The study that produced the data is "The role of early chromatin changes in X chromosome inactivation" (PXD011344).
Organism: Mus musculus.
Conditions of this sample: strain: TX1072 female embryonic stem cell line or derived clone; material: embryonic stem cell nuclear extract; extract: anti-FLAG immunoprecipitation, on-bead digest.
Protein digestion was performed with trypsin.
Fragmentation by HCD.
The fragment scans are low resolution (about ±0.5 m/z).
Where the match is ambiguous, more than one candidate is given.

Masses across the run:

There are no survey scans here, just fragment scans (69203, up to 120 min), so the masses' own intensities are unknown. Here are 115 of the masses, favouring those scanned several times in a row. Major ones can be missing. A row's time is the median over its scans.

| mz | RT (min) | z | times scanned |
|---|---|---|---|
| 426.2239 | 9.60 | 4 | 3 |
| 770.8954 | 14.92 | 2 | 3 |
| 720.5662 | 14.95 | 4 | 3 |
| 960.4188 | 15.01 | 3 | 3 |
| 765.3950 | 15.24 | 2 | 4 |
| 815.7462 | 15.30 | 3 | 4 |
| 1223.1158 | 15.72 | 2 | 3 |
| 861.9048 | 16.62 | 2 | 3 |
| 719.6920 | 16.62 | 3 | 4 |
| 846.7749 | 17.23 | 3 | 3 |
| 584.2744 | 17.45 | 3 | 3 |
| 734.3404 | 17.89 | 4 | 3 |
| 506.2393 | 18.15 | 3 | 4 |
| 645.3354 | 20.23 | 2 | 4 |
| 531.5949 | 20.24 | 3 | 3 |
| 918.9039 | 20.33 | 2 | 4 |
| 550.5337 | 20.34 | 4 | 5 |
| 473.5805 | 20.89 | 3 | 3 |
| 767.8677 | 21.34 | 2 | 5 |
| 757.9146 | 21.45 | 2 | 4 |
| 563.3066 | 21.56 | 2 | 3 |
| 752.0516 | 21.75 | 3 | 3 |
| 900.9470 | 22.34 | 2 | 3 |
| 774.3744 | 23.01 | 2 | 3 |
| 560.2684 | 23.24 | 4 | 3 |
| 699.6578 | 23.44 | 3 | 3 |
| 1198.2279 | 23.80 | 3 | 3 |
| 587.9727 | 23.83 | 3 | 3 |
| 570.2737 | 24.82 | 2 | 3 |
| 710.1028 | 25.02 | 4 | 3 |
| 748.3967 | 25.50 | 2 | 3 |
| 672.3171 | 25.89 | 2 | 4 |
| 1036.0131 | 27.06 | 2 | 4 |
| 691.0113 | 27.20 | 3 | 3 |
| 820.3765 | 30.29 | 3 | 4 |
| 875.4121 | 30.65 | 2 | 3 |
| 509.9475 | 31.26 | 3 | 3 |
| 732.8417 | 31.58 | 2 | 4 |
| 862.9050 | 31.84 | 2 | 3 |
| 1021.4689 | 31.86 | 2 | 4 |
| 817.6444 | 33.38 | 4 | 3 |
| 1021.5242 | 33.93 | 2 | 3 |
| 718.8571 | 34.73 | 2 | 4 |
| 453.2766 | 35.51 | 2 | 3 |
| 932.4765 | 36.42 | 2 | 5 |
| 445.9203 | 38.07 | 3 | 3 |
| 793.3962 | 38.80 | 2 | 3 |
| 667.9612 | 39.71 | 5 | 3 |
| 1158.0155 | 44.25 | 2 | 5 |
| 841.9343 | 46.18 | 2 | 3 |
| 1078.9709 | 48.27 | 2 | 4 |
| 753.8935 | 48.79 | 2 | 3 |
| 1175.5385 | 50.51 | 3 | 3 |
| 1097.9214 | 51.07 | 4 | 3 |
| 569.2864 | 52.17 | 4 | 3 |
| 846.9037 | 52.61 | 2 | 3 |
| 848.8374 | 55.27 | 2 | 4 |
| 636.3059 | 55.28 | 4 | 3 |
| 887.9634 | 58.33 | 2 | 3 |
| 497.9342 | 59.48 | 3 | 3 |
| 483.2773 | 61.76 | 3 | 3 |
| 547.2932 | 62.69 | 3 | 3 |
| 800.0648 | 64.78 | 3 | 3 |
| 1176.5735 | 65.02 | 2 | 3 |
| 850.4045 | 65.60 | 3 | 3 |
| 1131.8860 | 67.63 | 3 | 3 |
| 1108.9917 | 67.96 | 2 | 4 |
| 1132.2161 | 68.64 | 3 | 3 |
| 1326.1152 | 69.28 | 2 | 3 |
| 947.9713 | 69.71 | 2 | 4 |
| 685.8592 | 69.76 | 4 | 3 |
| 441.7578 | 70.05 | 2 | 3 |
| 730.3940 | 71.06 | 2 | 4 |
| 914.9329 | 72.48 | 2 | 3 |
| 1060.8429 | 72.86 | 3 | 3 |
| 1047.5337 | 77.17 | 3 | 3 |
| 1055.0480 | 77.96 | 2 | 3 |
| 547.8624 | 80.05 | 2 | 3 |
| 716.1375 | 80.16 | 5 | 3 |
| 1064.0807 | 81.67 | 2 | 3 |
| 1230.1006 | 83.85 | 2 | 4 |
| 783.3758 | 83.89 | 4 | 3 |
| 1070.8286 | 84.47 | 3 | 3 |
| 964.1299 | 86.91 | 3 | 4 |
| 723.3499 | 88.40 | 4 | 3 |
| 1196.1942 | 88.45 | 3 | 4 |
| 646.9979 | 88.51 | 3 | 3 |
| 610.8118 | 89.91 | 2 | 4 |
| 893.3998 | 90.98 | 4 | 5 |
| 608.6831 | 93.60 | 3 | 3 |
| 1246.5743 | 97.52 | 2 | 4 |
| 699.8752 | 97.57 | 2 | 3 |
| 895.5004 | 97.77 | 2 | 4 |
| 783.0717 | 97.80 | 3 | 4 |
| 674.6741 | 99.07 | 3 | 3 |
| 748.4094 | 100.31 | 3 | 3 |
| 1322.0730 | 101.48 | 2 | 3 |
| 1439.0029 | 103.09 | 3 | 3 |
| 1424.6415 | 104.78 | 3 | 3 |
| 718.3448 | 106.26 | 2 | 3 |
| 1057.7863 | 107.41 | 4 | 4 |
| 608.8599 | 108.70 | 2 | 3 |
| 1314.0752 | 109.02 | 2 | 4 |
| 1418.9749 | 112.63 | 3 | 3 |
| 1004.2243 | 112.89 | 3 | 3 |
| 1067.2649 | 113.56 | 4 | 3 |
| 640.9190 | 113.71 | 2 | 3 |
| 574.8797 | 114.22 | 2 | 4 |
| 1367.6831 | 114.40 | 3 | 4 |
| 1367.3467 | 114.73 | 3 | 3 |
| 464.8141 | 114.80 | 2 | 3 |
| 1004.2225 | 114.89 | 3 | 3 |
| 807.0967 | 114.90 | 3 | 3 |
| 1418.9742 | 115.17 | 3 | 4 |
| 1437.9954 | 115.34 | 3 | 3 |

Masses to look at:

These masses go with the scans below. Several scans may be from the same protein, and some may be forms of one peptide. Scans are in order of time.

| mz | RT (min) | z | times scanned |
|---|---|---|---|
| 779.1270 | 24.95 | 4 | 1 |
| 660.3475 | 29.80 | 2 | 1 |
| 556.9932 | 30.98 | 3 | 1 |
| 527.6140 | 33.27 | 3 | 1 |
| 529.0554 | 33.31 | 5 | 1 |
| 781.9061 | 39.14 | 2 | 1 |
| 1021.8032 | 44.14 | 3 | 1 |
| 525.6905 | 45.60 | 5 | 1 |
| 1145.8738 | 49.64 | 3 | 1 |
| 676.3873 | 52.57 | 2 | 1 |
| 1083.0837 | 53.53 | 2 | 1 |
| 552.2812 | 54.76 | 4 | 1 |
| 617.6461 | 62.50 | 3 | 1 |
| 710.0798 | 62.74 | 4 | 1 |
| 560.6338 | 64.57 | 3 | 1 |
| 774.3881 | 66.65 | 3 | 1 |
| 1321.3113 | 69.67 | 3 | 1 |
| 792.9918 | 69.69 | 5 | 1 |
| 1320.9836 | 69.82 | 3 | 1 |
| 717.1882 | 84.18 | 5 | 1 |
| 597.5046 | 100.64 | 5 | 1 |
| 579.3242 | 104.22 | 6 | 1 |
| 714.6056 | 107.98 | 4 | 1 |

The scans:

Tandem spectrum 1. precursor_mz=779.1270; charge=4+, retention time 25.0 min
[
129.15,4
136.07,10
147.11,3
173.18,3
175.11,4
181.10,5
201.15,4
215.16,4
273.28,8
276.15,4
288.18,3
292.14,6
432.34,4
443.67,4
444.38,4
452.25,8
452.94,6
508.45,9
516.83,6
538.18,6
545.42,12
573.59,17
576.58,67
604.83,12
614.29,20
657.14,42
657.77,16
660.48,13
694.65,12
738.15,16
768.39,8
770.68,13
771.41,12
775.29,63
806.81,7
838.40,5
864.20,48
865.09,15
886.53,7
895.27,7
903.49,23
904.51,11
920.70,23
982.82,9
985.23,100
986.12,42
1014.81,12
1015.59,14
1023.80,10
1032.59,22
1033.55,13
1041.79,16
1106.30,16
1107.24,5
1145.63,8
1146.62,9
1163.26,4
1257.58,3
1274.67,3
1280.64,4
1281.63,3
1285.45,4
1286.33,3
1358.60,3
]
Leading candidate: STQREQREPHSFQDLEIENEDLREK
Conf.: almost certain, 99%
Source protein: Uveal autoantigen with coiled-coil domains and ankyrin repeats (Uaca, Q8CGB3)
Peak annotations:
mz,ion
147.11,y(1)
276.15,y(2)
432.34,y(3)
545.42,y(4)
273.28,y(4)++
660.48,y(5)
903.49,y(7)
452.25,y(7)++
1032.59,y(8)
516.83,y(8)++
1145.63,y(9)
573.59,y(9)++
1274.67,y(10)
1015.59,b(8)
508.45,b(8)++
864.20,b(14)++
576.58,b(14)+++
920.70,b(15)++
614.29,b(15)+++
985.23,b(16)++
657.14,b(16)+++
1041.79,b(17)++
1106.30,b(18)++
1163.26,b(19)++
1285.45,b(21)++
129.15,y(1)-H2O
771.41,y(6)-H2O
1257.58,y(10)-NH3
694.65,y(11)++ or y(17)-H2O+++
904.51,y(7) iso1
1033.55,y(8) iso1

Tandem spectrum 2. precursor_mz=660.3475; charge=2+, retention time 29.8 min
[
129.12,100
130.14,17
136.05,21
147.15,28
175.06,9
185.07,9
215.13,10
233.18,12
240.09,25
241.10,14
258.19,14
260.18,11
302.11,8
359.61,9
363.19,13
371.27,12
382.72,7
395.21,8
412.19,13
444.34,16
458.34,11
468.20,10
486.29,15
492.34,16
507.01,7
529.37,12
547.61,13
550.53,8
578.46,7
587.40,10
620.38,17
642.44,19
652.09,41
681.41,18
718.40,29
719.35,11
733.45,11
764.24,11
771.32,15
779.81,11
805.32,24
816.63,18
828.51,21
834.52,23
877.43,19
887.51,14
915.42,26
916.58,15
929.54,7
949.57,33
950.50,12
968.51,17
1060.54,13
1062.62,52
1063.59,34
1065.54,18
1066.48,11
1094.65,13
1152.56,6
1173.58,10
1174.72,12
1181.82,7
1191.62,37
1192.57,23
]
Leading candidate: KELDTIQECIK
Conf.: almost certain, 99%
Source protein: Uveal autoantigen with coiled-coil domains and ankyrin repeats (Uaca, Q8CGB3)
Peak annotations:
mz,ion
147.15,y(1)
260.18,y(2)
363.19,y(3)
492.34,y(4)
620.38,y(5)
733.45,y(6)
834.52,y(7)
949.57,y(8)
1062.62,y(9)
1191.62,y(10)
258.19,b(2)
371.27,b(3)
486.29,b(4)
587.40,b(5)
828.51,b(7)
1060.54,b(9)
1173.58,b(10)
129.12,y(1)-H2O
578.46,b(10)-H2O++
458.34,a(4)
929.54,a(8)
950.50,y(8) iso1
1063.59,y(9) iso1
1192.57,y(10) iso1

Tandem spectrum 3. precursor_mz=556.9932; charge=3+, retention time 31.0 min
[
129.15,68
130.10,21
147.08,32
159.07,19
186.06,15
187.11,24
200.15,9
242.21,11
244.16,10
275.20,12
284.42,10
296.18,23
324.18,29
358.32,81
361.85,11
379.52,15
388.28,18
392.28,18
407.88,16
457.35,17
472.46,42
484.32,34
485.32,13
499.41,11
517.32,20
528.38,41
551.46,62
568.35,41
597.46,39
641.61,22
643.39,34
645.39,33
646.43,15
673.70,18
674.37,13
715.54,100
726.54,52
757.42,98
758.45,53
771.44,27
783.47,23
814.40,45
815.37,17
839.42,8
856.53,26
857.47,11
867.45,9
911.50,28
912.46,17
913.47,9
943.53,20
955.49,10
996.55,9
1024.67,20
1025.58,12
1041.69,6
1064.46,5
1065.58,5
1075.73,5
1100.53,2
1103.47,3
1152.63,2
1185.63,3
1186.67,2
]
Leading candidate: RVVELEGQLKELGAK
Conf.: almost certain, 99%
Source protein: Uveal autoantigen with coiled-coil domains and ankyrin repeats (Uaca, Q8CGB3)
Peak annotations:
mz,ion
147.08,y(1)
275.20,y(3)
388.28,y(4)
517.32,y(5)
645.39,y(6)
943.53,y(9)
472.46,y(9)++
358.32,y(10)+++
1185.63,y(11)
757.42,y(14)++
484.32,b(4)
597.46,b(5)
783.47,b(7)
392.28,b(7)++
911.50,b(8)
1024.67,b(9)
1152.63,b(10)
641.61,b(11)++
726.54,b(13)++
200.15,y(2)-H2O
129.15,a(1) or y(1)-H2O
485.32,b(4) iso1
646.43,y(6) iso1
912.46,b(8) iso1
1025.58,b(9) iso1
1186.67,y(11) iso1

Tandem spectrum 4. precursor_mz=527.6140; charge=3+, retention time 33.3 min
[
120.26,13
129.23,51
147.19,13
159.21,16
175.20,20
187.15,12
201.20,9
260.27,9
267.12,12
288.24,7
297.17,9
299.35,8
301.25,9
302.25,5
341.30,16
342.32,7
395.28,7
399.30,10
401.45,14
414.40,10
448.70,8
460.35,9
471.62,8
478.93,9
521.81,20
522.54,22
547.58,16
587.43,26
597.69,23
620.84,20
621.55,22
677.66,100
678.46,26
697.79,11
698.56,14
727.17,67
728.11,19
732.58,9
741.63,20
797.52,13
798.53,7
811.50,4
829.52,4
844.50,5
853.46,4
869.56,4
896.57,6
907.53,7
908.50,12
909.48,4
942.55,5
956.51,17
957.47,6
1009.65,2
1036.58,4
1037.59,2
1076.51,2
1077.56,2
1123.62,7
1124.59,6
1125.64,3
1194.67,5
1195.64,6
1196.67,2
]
Leading candidate: QGQEEIVSLHAEIK
Conf.: almost certain, 99%
Source protein: Uveal autoantigen with coiled-coil domains and ankyrin repeats (Uaca, Q8CGB3)
Peak annotations:
mz,ion
147.19,y(1)
260.27,y(2)
460.35,y(4)
299.35,y(5)++
797.52,y(7)
399.30,y(7)++
896.57,y(8)
448.70,y(8)++
1009.65,y(9)
698.56,y(12)++
727.17,y(13)++
129.23,y(1)-H2O
297.17,b(3)-NH3
853.46,b(8)-H2O
521.81,precursor-H2O+++
798.53,y(7) iso1

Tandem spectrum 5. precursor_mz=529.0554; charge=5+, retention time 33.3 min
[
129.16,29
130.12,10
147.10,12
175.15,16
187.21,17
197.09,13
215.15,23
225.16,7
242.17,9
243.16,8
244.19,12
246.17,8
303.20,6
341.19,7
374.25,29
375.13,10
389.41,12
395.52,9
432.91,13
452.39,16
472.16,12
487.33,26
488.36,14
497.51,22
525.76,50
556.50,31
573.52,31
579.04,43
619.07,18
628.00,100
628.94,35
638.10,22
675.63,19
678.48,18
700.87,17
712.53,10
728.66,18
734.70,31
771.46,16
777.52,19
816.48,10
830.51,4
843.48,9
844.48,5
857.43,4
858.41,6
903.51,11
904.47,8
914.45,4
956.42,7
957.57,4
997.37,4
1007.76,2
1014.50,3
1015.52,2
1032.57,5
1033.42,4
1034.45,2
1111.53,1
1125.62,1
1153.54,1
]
Against scan 1, this peptide measures about 472.24 Da lighter. Recurring here: that scan's y(1), y(7), y(7)++, y(8) and y(9)++. Moved by the same mass, divided by the ion's charge: scan 1's b(14)++ to 628.00 (b(10)++ here).
Leading candidate: EQREPHSFQDLEIENEDLREK
Conf.: highly likely, 90%
Source protein: Uveal autoantigen with coiled-coil domains and ankyrin repeats (Uaca, Q8CGB3)
Peak annotations:
mz,ion
147.10,y(1)
395.52,y(6)++
903.51,y(7)
452.39,y(7)++
1032.57,y(8)
573.52,y(9)++
638.10,y(10)++
777.52,b(6)
389.41,b(6)++
432.91,b(7)++
628.00,b(10)++
129.16,y(1)-H2O
771.46,y(6)-H2O
1014.50,y(8)-H2O
525.76,precursor-H2O^5
904.47,y(7) iso1
1033.42,y(8) iso1

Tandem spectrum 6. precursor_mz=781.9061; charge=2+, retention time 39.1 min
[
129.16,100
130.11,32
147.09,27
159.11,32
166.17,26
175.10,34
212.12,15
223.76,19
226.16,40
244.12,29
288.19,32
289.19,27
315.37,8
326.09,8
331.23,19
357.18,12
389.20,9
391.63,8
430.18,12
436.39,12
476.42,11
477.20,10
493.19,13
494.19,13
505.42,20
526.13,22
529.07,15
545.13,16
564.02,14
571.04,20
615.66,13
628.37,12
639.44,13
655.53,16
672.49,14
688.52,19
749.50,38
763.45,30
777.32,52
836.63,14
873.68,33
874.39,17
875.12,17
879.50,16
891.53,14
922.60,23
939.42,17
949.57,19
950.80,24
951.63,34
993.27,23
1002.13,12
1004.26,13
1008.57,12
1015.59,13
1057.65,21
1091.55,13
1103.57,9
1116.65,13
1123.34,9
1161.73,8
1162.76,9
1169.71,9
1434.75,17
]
Leading candidate: KDLDTVQTWSLEK
Conf.: almost certain, 99%
Source protein: Microtubule-actin cross-linking factor 1, isoforms 1/2/3/4 (Macf1, Q9QXZ0)
Peak annotations:
mz,ion
147.09,y(1)
389.20,y(3)
476.42,y(4)
763.45,y(6)
891.53,y(7)
1091.55,y(9)
1434.75,y(12)
244.12,b(2)
357.18,b(3)
672.49,b(6)
129.16,y(1)-H2O
874.39,y(7)-NH3
226.16,b(2)-H2O
391.63,b(7)-H2O++
159.11,immonium W

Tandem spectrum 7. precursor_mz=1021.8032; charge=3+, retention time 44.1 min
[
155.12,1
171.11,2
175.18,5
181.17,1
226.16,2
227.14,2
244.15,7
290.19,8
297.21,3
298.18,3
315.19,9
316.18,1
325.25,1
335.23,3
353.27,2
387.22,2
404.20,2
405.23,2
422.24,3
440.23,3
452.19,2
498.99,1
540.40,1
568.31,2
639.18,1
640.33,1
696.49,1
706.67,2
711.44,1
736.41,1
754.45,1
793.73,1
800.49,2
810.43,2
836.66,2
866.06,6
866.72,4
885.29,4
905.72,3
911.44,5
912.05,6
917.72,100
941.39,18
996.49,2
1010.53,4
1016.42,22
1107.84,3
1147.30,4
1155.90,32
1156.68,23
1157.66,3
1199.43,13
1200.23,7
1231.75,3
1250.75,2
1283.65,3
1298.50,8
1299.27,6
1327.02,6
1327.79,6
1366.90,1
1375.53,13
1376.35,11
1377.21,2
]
Leading candidate: QDAPGPTSPSSPTAVASTQSAEWNKYDDR
Conf.: almost certain, 99%
Source protein: Uveal autoantigen with coiled-coil domains and ankyrin repeats (Uaca, Q8CGB3)
Peak annotations:
mz,ion
175.18,y(1)
290.19,y(2)
568.31,y(4)
810.43,y(6)
996.49,y(7)
1283.65,y(10)
1155.90,y(21)++
1199.43,y(22)++
1298.50,y(24)++
866.06,y(24)+++
1327.02,y(25)++
1375.53,y(26)++
244.15,b(2)
315.19,b(3)
912.05,y(16)-H2O++
297.21,b(3)-H2O

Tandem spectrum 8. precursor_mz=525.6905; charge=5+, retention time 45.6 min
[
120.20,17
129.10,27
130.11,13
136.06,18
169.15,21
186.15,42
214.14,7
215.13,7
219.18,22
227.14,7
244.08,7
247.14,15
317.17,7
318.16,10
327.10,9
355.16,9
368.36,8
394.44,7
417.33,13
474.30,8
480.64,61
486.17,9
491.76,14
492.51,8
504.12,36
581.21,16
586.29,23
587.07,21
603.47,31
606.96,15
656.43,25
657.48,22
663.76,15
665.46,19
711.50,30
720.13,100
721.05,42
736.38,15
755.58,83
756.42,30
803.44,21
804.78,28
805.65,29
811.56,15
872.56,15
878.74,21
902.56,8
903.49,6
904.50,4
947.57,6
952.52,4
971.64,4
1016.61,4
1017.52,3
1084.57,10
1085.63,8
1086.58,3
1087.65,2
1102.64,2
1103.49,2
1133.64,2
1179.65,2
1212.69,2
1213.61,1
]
Leading candidate: NVSRLEAVFVAPEKHEKELMGLK
Conf.: almost certain, 99%
Source protein: Uveal autoantigen with coiled-coil domains and ankyrin repeats (Uaca, Q8CGB3)
Peak annotations:
mz,ion
317.17,y(3)
947.57,y(8)
1084.57,y(9)
1212.69,y(10)
606.96,y(10)++
720.13,y(12)++
480.64,y(12)+++
755.58,y(13)++
504.12,y(13)+++
878.74,y(15)++
586.29,y(15)+++
214.14,b(2)
1016.61,b(9)
603.47,b(16)+++
129.10,y(1)-H2O
186.15,a(2)
474.30,y(8)++ or y(12)-H2O+++
804.78,y(21)+++ or y(14)++
120.20,immonium F
1017.52,b(9) iso1
1085.63,y(9) iso1
1213.61,y(10) iso1

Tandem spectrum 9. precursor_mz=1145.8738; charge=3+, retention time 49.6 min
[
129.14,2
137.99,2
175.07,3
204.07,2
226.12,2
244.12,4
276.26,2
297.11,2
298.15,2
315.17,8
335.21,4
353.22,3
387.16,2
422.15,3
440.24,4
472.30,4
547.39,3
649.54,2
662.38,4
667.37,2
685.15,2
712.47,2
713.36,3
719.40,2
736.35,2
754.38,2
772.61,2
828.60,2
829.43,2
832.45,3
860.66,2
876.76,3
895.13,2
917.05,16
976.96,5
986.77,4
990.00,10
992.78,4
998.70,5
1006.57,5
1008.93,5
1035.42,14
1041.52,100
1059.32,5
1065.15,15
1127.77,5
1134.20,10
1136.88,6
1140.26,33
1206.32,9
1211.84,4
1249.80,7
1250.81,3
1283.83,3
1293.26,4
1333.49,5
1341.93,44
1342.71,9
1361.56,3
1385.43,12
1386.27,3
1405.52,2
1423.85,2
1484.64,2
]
Relative to scan 7, the neutral mass is about 372.21 Da heavier. Shared peaks include scan 7's b(2) and b(3). Moved by the same mass, divided by the ion's charge: scan 7's y(1) to 547.39 (y(4) here), y(2) to 662.38 (y(5) here), y(21)++ to 1341.93 (y(24)++ here), y(22)++ to 1385.43 (y(25)++ here), y(24)+++ to 990.00 (y(27)+++ here).
Leading candidate: QDAPGPTSPSSPTAVASTQSAEWNKYDDRLMK
Conf.: highly likely, 90%
Source protein: Uveal autoantigen with coiled-coil domains and ankyrin repeats (Uaca, Q8CGB3)
Peak annotations:
mz,ion
547.39,y(4)
662.38,y(5)
828.60,y(13)++
986.77,y(16)++
1206.32,y(21)++
1249.80,y(22)++
1293.26,y(23)++
1341.93,y(24)++
1385.43,y(25)++
990.00,y(27)+++
1041.52,y(29)+++
1065.15,y(30)+++
244.12,b(2)
315.17,b(3)
667.37,b(7)
754.38,b(8)
1127.77,b(23)++
129.14,y(1)-H2O
1035.42,y(29)-H2O+++
226.12,b(2)-H2O
298.15,b(3)-NH3
1140.26,precursor-H2O+++

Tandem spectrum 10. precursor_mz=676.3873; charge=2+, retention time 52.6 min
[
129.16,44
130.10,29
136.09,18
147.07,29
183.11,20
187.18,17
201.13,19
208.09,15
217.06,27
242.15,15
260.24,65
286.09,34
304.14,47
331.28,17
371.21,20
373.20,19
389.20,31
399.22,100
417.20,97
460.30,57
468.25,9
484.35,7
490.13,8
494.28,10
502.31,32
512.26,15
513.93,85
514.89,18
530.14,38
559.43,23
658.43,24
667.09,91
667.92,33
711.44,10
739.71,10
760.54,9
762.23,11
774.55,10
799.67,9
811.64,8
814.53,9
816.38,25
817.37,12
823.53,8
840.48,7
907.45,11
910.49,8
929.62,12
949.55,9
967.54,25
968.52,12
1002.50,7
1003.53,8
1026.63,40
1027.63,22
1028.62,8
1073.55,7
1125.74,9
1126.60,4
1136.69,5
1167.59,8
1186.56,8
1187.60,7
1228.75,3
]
Leading candidate: QPVPLEQVEALK selected as M+1
Conf.: almost certain, 99%
Source protein: Uveal autoantigen with coiled-coil domains and ankyrin repeats (Uaca, Q8CGB3)
Peak annotations:
mz,ion
147.07,y(1)
260.24,y(2)
331.28,y(3)
460.30,y(4)
559.43,y(5)
816.38,y(7)
929.62,y(8)
1026.63,y(9)
513.93,y(9)++
1125.74,y(10)
129.16,y(1)-H2O
242.15,y(2)-H2O
208.09,b(2)-H2O
1002.50,b(9)-H2O
1003.53,b(9)-NH3
1073.55,b(10)-H2O
667.09,precursor-H2O++
817.37,y(7) iso1
1027.63,y(9) iso1
1126.60,y(10) iso1

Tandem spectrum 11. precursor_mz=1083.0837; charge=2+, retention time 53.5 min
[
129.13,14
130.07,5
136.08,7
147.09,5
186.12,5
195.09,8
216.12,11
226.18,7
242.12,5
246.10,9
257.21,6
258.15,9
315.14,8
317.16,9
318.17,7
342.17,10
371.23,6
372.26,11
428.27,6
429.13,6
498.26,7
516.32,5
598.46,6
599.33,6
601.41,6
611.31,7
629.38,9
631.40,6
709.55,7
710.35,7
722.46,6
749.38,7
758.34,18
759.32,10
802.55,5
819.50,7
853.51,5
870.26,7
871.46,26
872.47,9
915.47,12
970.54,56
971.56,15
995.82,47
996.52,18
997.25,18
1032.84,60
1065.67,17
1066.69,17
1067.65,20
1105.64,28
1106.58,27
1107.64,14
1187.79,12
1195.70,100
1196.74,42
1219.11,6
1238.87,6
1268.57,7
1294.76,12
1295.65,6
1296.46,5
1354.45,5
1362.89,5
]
Leading candidate: GHFSSLELVPPSTLTTTHLK
Conf.: almost certain, 99%
Source protein: Microtubule-actin cross-linking factor 1, isoforms 1/2/3/4 (Macf1, Q9QXZ0)
Peak annotations:
mz,ion
147.09,y(1)
599.33,y(5)
1195.70,y(11)
598.46,y(11)++
1294.76,y(12)
195.09,b(2)
342.17,b(3)
516.32,b(5)
629.38,b(6)
758.34,b(7)
871.46,b(8)
970.54,b(9)
1067.65,b(10)
129.13,y(1)-H2O
242.12,y(2)-H2O
611.31,b(6)-H2O
853.51,b(8)-H2O
601.41,a(6)
759.32,b(7) iso1
872.47,b(8) iso1
971.56,b(9) iso1
1196.74,y(11) iso1
1295.65,y(12) iso1

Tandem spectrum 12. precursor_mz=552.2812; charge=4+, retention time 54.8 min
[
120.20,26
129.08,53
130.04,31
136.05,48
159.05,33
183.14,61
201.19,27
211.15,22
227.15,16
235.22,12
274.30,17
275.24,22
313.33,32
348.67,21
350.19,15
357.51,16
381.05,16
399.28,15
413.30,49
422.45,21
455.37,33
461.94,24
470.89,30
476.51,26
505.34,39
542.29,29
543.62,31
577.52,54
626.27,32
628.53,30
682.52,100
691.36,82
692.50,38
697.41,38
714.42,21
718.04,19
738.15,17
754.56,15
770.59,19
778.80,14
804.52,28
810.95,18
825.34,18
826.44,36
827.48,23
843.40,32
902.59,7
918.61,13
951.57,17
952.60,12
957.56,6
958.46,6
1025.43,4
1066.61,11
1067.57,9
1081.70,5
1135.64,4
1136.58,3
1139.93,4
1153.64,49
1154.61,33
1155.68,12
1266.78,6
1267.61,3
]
Leading candidate: QFHETAEPISDFLSVTEKK
Conf.: almost certain, 99%
Source protein: a variant or close relative of Microtubule-actin cross-linking factor 1, isoforms 1/2/3/4 (Macf1, Q9QXZ0)
Peak annotations:
mz,ion
275.24,y(2)
505.34,y(4)
691.36,y(6)
804.52,y(7)
951.57,y(8)
476.51,y(8)++
1066.61,y(9)
1153.64,y(10)
577.52,y(10)++
1266.78,y(11)
682.52,y(12)++
455.37,y(12)+++
413.30,b(3)
542.29,b(4)
714.42,b(6)
843.40,b(7)
422.45,b(7)++
470.89,b(8)++
628.53,b(11)++
129.08,y(1)-H2O
1135.64,y(10)-H2O
738.15,y(13)-H2O++
626.27,b(5)-NH3
825.34,b(7)-H2O
120.20,immonium F
692.50,y(6) iso1
952.60,y(8) iso1
1067.57,y(9) iso1
1154.61,y(10) iso1
1267.61,y(11) iso1

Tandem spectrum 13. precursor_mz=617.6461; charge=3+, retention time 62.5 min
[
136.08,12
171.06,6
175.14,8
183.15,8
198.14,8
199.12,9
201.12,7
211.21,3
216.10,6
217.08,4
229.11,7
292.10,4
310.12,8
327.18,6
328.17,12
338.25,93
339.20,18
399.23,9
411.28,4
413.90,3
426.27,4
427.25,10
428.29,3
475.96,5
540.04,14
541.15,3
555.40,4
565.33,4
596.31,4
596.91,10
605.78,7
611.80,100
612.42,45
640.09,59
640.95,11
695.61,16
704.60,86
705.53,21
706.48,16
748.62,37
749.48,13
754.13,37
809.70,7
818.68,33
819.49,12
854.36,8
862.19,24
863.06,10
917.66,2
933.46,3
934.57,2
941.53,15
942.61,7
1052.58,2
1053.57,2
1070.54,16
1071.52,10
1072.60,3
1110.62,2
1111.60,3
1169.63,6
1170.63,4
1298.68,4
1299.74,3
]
Leading candidate: QSEVESIQEVLRDYR
Conf.: almost certain, 99%
Source protein: Microtubule-actin cross-linking factor 1, isoforms 1/2/3/4 (Macf1, Q9QXZ0)
Peak annotations:
mz,ion
175.14,y(1)
338.25,y(2)
411.28,y(6)++
475.96,y(7)++
540.04,y(8)++
596.31,y(9)++
640.09,y(10)++
704.60,y(11)++
754.13,y(12)++
818.68,y(13)++
862.19,y(14)++
216.10,b(2)
565.33,b(10)++
933.46,y(7)-NH3
695.61,y(11)-H2O++
198.14,b(2)-H2O
199.12,b(2)-NH3
327.18,b(3)-H2O
328.17,b(3)-NH3
426.27,b(4)-H2O
1111.60,b(10)-H2O
748.62,b(13)-H2O++
427.25,b(4)-NH3 or y(10)+++
611.80,precursor-H2O+++
136.08,immonium Y

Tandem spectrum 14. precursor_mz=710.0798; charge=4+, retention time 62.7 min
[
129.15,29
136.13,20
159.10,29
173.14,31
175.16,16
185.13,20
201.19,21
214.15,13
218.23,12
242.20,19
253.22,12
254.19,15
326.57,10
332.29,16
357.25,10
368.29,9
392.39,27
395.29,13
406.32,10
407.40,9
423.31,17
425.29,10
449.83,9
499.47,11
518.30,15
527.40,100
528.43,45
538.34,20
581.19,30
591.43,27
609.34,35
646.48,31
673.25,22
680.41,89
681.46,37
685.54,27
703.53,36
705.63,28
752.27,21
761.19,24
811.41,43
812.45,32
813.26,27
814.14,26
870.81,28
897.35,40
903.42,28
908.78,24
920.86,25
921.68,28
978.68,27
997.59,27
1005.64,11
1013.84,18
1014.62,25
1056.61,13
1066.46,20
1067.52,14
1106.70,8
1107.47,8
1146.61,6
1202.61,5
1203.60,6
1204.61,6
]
Leading candidate: TALHDAAM(+15.99)ADCPSS(-18.01)IQLLCDHGASVNAK
Conf.: less likely, 20%
Other possibilities: TALHDAAM(+15.99)ADCPS(-18.01)SIQLLCDHGASVNAK - less likely, 20%; TALHDAAM(+15.99)AD(-18.01)CPSSIQLLCDHGASVNAK - less likely, 20%; TALHDAAM(+15.99)ADCPSSIQLLCD(-18.01)HGASVNAK - less likely, 15%
The doubt is over which residue is modified.
Source protein: a variant or close relative of Uveal autoantigen with coiled-coil domains and ankyrin repeats (Uaca, Q8CGB3), if the peptide is right
Peak annotations (top candidate):
mz,ion
218.23,y(2)
332.29,y(3)
518.30,y(5)
646.48,y(7)
392.39,y(8)++
173.14,b(2)
423.31,b(4)
538.34,b(5)
609.34,b(6)
680.41,b(7)
685.54,b(14)++
129.15,y(1)-H2O
201.19,y(2)-NH3
591.43,b(6)-H2O
395.29,a(4)
449.83,b(9)++ or y(9)++
705.63,precursor-H2O++++
681.46,b(7) iso1

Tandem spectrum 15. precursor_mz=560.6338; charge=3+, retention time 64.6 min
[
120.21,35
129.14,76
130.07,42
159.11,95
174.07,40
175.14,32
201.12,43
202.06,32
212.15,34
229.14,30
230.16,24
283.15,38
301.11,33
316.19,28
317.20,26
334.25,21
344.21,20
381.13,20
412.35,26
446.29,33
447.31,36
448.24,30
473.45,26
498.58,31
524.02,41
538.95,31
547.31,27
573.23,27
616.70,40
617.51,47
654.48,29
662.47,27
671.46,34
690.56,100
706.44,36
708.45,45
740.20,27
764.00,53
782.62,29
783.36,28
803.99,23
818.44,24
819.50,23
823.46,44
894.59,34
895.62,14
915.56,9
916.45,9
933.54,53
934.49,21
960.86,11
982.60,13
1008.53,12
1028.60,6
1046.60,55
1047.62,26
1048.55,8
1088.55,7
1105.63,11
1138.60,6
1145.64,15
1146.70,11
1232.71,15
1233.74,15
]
Leading candidate: NSVFSVLDEEITKAK
Conf.: almost certain, 99%
Source protein: Microtubule-actin cross-linking factor 1, isoforms 1/2/3/4 (Macf1, Q9QXZ0)
Peak annotations:
mz,ion
447.31,y(4)
818.44,y(7)
933.54,y(8)
1046.60,y(9)
524.02,y(9)++
1145.64,y(10)
573.23,y(10)++
1232.71,y(11)
690.56,y(12)++
740.20,y(13)++
783.36,y(14)++
301.11,b(3)
1233.74,b(11)
617.51,b(11)++
129.14,y(1)-H2O
916.45,y(8)-NH3
1028.60,y(9)-H2O
283.15,b(3)-H2O
174.07,a(2)
120.21,immonium F
934.49,y(8) iso1
1047.62,y(9) iso1
1146.70,y(10) iso1

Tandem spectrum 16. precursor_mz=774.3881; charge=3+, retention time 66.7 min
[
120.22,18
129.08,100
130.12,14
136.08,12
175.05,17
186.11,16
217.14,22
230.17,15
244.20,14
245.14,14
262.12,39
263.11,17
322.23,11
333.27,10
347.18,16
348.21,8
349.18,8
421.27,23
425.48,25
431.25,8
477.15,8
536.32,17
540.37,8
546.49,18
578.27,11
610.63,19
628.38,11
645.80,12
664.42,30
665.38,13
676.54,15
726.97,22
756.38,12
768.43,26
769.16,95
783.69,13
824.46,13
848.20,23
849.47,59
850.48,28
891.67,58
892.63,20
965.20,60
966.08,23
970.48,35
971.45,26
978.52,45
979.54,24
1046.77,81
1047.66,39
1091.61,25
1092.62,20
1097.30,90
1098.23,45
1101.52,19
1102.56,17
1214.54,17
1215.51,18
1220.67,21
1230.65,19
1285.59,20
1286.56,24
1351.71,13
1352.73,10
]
Leading candidate: KTYFSELTMELEGKQDVFR
Conf.: almost certain, 99%
Source protein: Microtubule-actin cross-linking factor 1, isoforms 1/2/3/4 (Macf1, Q9QXZ0)
Peak annotations:
mz,ion
175.05,y(1)
322.23,y(2)
421.27,y(3)
536.32,y(4)
664.42,y(5)
849.47,y(7)
425.48,y(7)++
978.52,y(8)
1091.61,y(9)
546.49,y(9)++
1220.67,y(10)
1351.71,y(11)
676.54,y(11)++
726.97,y(12)++
783.69,y(13)++
848.20,y(14)++
891.67,y(15)++
965.20,y(16)++
1046.77,y(17)++
1097.30,y(18)++
230.17,b(2)
540.37,b(4)
756.38,b(6)
970.48,b(8)
1101.52,b(9)
1230.65,b(10)
768.43,precursor-H2O+++
120.22,immonium F
136.08,immonium Y
665.38,y(5) iso1
850.48,y(7) iso1
971.45,b(8) iso1
979.54,y(8) iso1
1092.62,y(9) iso1
1352.73,y(11) iso1

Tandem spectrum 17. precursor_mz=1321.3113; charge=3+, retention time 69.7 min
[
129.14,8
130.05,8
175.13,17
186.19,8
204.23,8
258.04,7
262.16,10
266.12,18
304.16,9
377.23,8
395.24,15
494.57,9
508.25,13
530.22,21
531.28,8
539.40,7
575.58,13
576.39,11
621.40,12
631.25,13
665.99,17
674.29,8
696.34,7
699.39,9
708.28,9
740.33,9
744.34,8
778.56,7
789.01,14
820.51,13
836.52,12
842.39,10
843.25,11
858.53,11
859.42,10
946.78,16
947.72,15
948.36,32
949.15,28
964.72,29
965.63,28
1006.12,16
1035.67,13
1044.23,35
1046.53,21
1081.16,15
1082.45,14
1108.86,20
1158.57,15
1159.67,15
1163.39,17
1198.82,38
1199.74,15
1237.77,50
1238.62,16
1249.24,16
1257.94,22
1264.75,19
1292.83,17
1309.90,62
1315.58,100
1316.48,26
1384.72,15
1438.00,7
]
Leading candidate: HQELLSQQQNFIVATQSAQSFLDQHSHNLTPEER selected as M+1
Conf.: about even, 60%
Other possibilities: HQELLSQQ(+0.98)QNFIVATQSAQSFLDQHSHNLTPEER - less likely, 5%; HQELLSQQQNFIVATQSAQ(+0.98)SFLDQHSHNLTPEER - less likely, 5%; HQELLSQQQNFIVATQ(+0.98)SAQSFLDQHSHNLTPEER - less likely, 5%
Source protein: a variant or close relative of Microtubule-actin cross-linking factor 1, isoforms 1/2/3/4 (Macf1, Q9QXZ0), if the peptide is right
Peak annotations (top candidate):
mz,ion
175.13,y(1)
304.16,y(2)
530.22,y(4)
631.25,y(5)
744.34,y(6)
858.53,y(7)
1082.45,y(9)
674.29,y(11)++
699.39,y(18)+++
1163.39,y(20)++
1198.82,y(21)++
266.12,b(2)
395.24,b(3)
508.25,b(4)
621.40,b(5)
708.28,b(6)
836.52,b(7)
377.23,b(3)-H2O
531.28,y(4) iso1

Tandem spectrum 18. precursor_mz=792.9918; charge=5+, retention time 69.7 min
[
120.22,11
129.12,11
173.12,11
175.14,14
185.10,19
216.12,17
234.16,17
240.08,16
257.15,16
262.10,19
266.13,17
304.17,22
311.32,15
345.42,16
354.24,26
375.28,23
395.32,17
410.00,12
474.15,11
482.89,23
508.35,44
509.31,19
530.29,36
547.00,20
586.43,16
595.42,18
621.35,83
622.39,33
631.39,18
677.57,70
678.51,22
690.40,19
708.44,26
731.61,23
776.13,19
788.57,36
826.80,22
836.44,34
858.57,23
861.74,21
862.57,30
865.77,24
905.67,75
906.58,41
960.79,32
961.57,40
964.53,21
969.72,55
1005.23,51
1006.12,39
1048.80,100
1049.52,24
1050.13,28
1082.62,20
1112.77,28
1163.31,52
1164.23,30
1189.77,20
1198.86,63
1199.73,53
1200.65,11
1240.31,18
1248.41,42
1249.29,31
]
Leading candidate: HQELLSQQQNFIVATQSAQSFLDQHSHNLTPEER
Conf.: almost certain, 99%
Source protein: a variant or close relative of Microtubule-actin cross-linking factor 1, isoforms 1/2/3/4 (Macf1, Q9QXZ0)
Peak annotations:
mz,ion
175.14,y(1)
304.17,y(2)
530.29,y(4)
631.39,y(5)
858.57,y(7)
1082.62,y(9)
788.57,y(13)++
905.67,y(15)++
969.72,y(16)++
1005.23,y(17)++
1048.80,y(18)++
1112.77,y(19)++
1163.31,y(20)++
1198.86,y(21)++
1248.41,y(22)++
266.13,b(2)
395.32,b(3)
508.35,b(4)
621.35,b(5)
311.32,b(5)++
708.44,b(6)
836.44,b(7)
964.53,b(8)
482.89,b(8)++
547.00,b(9)++
677.57,b(11)++
960.79,b(25)+++
690.40,b(6)-H2O
1189.77,y(21)-H2O++ or y(31)+++
120.22,immonium F
509.31,b(4) iso1
622.39,b(5) iso1

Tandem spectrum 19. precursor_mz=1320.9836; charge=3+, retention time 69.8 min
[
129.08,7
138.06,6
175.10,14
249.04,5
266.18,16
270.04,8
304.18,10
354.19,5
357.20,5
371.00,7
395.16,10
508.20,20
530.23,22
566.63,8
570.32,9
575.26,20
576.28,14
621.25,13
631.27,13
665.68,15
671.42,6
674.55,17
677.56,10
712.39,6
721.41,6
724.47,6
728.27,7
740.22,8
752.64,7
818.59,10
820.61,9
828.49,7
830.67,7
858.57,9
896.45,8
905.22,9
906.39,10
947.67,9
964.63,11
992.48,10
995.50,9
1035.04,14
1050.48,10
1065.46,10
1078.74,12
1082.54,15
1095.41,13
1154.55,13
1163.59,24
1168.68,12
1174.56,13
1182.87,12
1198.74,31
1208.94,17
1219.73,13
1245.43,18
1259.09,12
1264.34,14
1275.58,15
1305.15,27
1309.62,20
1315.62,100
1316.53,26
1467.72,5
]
Same neutral mass as scan 18, at another charge and at about the same time. The peaks in common include that scan's b(5), b(11)++, y(1), y(2), y(4), y(5), y(9) and y(21)++.
Leading candidate: HQELLSQQQNFIVATQSAQSFLDQHSHNLTPEER
Conf.: almost certain, 99%
Source protein: a variant or close relative of Microtubule-actin cross-linking factor 1, isoforms 1/2/3/4 (Macf1, Q9QXZ0)
Peak annotations:
mz,ion
175.10,y(1)
304.18,y(2)
530.23,y(4)
631.27,y(5)
995.50,y(8)
1082.54,y(9)
674.55,y(11)++
1198.74,y(21)++
1275.58,y(33)+++
266.18,b(2)
395.16,b(3)
508.20,b(4)
621.25,b(5)
677.56,b(11)++
1065.46,y(9)-NH3
249.04,b(2)-NH3

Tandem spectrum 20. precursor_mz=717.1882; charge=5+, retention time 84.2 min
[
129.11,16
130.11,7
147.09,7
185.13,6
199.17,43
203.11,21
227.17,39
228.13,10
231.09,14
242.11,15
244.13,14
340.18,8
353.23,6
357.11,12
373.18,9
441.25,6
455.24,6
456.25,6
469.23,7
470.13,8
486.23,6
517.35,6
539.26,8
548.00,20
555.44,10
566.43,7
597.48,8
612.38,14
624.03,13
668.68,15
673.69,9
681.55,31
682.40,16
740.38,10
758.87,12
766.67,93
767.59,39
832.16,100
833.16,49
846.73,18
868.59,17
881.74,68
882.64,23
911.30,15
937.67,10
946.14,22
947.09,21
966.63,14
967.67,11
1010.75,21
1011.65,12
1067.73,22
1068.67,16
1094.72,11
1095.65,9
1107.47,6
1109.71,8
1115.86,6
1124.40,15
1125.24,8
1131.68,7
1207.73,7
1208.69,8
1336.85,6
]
Leading candidate: ILLDKVNGLQLQLNEEVMVADDLESEREKLK
Conf.: almost certain, 99%
Source protein: a variant or close relative of Uveal autoantigen with coiled-coil domains and ankyrin repeats (Uaca, Q8CGB3)
Peak annotations:
mz,ion
147.09,y(1)
517.35,y(4)
1131.68,y(9)
624.03,y(10)++
681.55,y(11)++
766.67,y(13)++
832.16,y(14)++
881.74,y(15)++
946.14,y(16)++
1010.75,y(17)++
1067.73,y(18)++
1124.40,y(19)++
227.17,b(2)
340.18,b(3)
455.24,b(4)
966.63,b(9)
1094.72,b(10)
548.00,b(10)++
1207.73,b(11)
668.68,b(12)++
846.73,b(15)++
911.30,b(16)++
129.11,y(1)-H2O
242.11,y(2)-H2O
199.17,a(2)
555.44,a(5)
967.67,b(9) iso1
1095.65,b(10) iso1

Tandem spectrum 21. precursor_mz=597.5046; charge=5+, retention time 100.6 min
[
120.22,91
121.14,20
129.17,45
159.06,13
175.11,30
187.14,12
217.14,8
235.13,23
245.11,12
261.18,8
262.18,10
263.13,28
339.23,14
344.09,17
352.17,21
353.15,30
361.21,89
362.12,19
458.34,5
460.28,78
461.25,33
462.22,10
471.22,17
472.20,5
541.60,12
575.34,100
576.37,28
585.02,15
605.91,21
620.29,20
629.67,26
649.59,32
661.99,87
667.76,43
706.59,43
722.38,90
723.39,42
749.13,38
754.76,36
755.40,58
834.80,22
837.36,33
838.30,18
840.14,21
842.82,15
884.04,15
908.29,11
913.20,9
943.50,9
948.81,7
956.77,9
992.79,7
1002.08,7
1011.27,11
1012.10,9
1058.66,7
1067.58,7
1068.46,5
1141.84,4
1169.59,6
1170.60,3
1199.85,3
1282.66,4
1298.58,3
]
Leading candidate: KLNDALDRLEELKEFANFDFDVWR
Conf.: almost certain, 99%
Source protein: a variant or close relative of Microtubule-actin cross-linking factor 1, isoforms 1/2/3/4 (Macf1, Q9QXZ0)
Peak annotations:
mz,ion
175.11,y(1)
361.21,y(2)
460.28,y(3)
575.34,y(4)
722.38,y(5)
837.36,y(6)
1169.59,y(9)
471.22,b(4)
585.02,b(10)++
649.59,b(11)++
943.50,b(16)++
629.67,b(16)+++
667.76,b(17)+++
754.76,b(19)+++
344.09,y(2)-NH3
1298.58,y(10)-H2O
339.23,b(3)-NH3
605.91,b(15)+++ or y(14)+++
834.80,b(14)++ or y(13)-H2O++
908.29,b(15)++ or y(14)++
120.22,immonium F
159.06,immonium W
362.12,y(2) iso1
461.25,y(3) iso1
472.20,b(4) iso1
576.37,y(4) iso1
723.39,y(5) iso1
838.30,y(6) iso1
1170.60,y(9) iso1

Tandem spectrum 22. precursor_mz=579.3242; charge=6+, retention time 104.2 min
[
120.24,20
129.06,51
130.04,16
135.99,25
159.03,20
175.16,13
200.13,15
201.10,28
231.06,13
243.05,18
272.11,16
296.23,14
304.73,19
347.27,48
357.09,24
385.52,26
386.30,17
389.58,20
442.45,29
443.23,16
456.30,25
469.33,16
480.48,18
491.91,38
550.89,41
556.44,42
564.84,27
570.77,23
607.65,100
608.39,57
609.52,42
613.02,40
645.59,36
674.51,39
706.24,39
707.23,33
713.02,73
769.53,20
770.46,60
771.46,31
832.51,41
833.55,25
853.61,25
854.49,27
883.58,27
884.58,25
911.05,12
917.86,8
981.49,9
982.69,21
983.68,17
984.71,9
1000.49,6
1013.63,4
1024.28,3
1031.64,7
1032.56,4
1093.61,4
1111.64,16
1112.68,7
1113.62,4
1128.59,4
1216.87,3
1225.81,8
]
Leading candidate: KHINDLYEDLRDGHNLISLLEVLSGIKLPR
Conf.: almost certain, 99%
Source protein: Microtubule-actin cross-linking factor 1, isoforms 1/2/3/4 (Macf1, Q9QXZ0)
Peak annotations:
mz,ion
175.16,y(1)
272.11,y(2)
385.52,y(3)
770.46,y(7)
883.58,y(8)
442.45,y(8)++
982.69,y(9)
491.91,y(9)++
556.44,y(10)++
613.02,y(11)++
713.02,y(13)++
769.53,y(14)++
917.86,y(24)+++
1031.64,y(27)+++
608.39,b(5)
304.73,b(5)++
1013.63,b(8)
1128.59,b(9)
564.84,b(9)++
911.05,b(15)++
607.65,b(15)+++
645.59,b(16)+++
1024.28,b(17)++
1093.61,y(10)-H2O
1111.64,y(10) or b(9)-NH3
135.99,immonium Y
771.46,y(7) iso1
983.68,y(9) iso1

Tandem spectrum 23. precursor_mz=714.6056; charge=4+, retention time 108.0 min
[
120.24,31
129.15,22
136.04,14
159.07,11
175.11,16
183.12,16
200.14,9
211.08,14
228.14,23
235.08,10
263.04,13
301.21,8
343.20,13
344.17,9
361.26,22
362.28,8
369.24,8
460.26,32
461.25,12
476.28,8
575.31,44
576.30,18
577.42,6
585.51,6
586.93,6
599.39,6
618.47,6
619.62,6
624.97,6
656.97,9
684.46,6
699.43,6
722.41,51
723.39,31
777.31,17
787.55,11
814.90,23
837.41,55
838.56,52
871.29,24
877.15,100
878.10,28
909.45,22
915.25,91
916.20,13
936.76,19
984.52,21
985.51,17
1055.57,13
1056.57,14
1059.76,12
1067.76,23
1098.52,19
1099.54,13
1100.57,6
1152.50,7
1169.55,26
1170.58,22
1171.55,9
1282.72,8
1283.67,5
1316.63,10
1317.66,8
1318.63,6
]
Relative to scan 21, the neutral mass is about 128.09 Da lighter. Shared peaks include that scan's y(1), y(2), y(3), y(4), y(5) and y(6). Moved by the same mass, divided by the ion's charge: scan 21's b(4) to 343.20 (b(3) here), b(16)+++ to 586.93 (b(15)+++ here), b(17)+++ to 624.97 (b(16)+++ here).
Leading candidate: LNDALDRLEELKEFANFDFDVWR
Conf.: almost certain, 99%
Source protein: a variant or close relative of Microtubule-actin cross-linking factor 1, isoforms 1/2/3/4 (Macf1, Q9QXZ0)
Peak annotations:
mz,ion
175.11,y(1)
361.26,y(2)
460.26,y(3)
575.31,y(4)
722.41,y(5)
837.41,y(6)
984.52,y(7)
1098.52,y(8)
1316.63,y(10)
787.55,y(12)++
777.31,y(18)+++
814.90,y(19)+++
877.15,y(21)+++
915.25,y(22)+++
228.14,b(2)
343.20,b(3)
1282.72,b(11)
586.93,b(15)+++
936.76,b(16)++
624.97,b(16)+++
1067.76,b(18)++
211.08,b(2)-NH3
200.14,a(2)
1169.55,y(9) or b(10)
120.24,immonium F
159.07,immonium W
461.25,y(3) iso1
576.30,y(4) iso1
985.51,y(7) iso1
1099.54,y(8) iso1
1283.67,b(11) iso1
1317.66,y(10) iso1

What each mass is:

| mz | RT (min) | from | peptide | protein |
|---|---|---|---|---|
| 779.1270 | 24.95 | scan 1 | STQREQREPHSFQDLEIENEDLREK | Uaca |
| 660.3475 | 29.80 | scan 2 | KELDTIQECIK | Uaca |
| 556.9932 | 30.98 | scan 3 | RVVELEGQLKELGAK | Uaca |
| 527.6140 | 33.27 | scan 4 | QGQEEIVSLHAEIK | Uaca |
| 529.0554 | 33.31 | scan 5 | EQREPHSFQDLEIENEDLREK | Uaca |
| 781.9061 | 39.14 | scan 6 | KDLDTVQTWSLEK | Macf1 |
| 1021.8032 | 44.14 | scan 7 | QDAPGPTSPSSPTAVASTQSAEWNKYDDR | Uaca |
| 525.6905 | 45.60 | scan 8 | NVSRLEAVFVAPEKHEKELMGLK | Uaca |
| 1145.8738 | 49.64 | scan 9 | QDAPGPTSPSSPTAVASTQSAEWNKYDDRLMK | Uaca |
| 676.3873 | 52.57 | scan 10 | QPVPLEQVEALK selected as M+1 | Uaca |
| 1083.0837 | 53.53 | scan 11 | GHFSSLELVPPSTLTTTHLK | Macf1 |
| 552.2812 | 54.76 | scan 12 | QFHETAEPISDFLSVTEKK | a variant or close relative of Macf1 |
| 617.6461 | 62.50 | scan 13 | QSEVESIQEVLRDYR | Macf1 |
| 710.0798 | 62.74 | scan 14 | TALHDAAM(+15.99)ADCPSS(-18.01)IQLLCDHGASVNAK (only a guess) | a variant or close relative of Uaca, if the peptide is right |
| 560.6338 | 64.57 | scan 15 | NSVFSVLDEEITKAK | Macf1 |
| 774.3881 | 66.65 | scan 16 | KTYFSELTMELEGKQDVFR | Macf1 |
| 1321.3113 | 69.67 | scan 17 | HQELLSQQQNFIVATQSAQSFLDQHSHNLTPEER selected as M+1 (uncertain) | a variant or close relative of Macf1, if the peptide is right |
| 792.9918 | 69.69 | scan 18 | HQELLSQQQNFIVATQSAQSFLDQHSHNLTPEER | a variant or close relative of Macf1 |
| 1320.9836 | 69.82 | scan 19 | HQELLSQQQNFIVATQSAQSFLDQHSHNLTPEER | a variant or close relative of Macf1 |
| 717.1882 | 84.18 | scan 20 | ILLDKVNGLQLQLNEEVMVADDLESEREKLK | a variant or close relative of Uaca |
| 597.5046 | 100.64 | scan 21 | KLNDALDRLEELKEFANFDFDVWR | a variant or close relative of Macf1 |
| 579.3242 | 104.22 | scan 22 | KHINDLYEDLRDGHNLISLLEVLSGIKLPR | Macf1 |
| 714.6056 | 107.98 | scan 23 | LNDALDRLEELKEFANFDFDVWR | a variant or close relative of Macf1 |

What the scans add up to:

- Scans 1, 2, 3, 4, 5, 7, 8, 9, 10 and 20: 10 peptides of Uveal autoantigen with coiled-coil domains and ankyrin repeats (Uaca, Q8CGB3) or of its close relatives. Scan 14 may belong here too.
- Scans 6, 11, 12, 13, 15, 16, 18, 19, 21, 22 and 23: 10 peptides of Microtubule-actin cross-linking factor 1, isoforms 1/2/3/4 (Macf1, Q9QXZ0) or of its close relatives. Scan 17 may belong here too.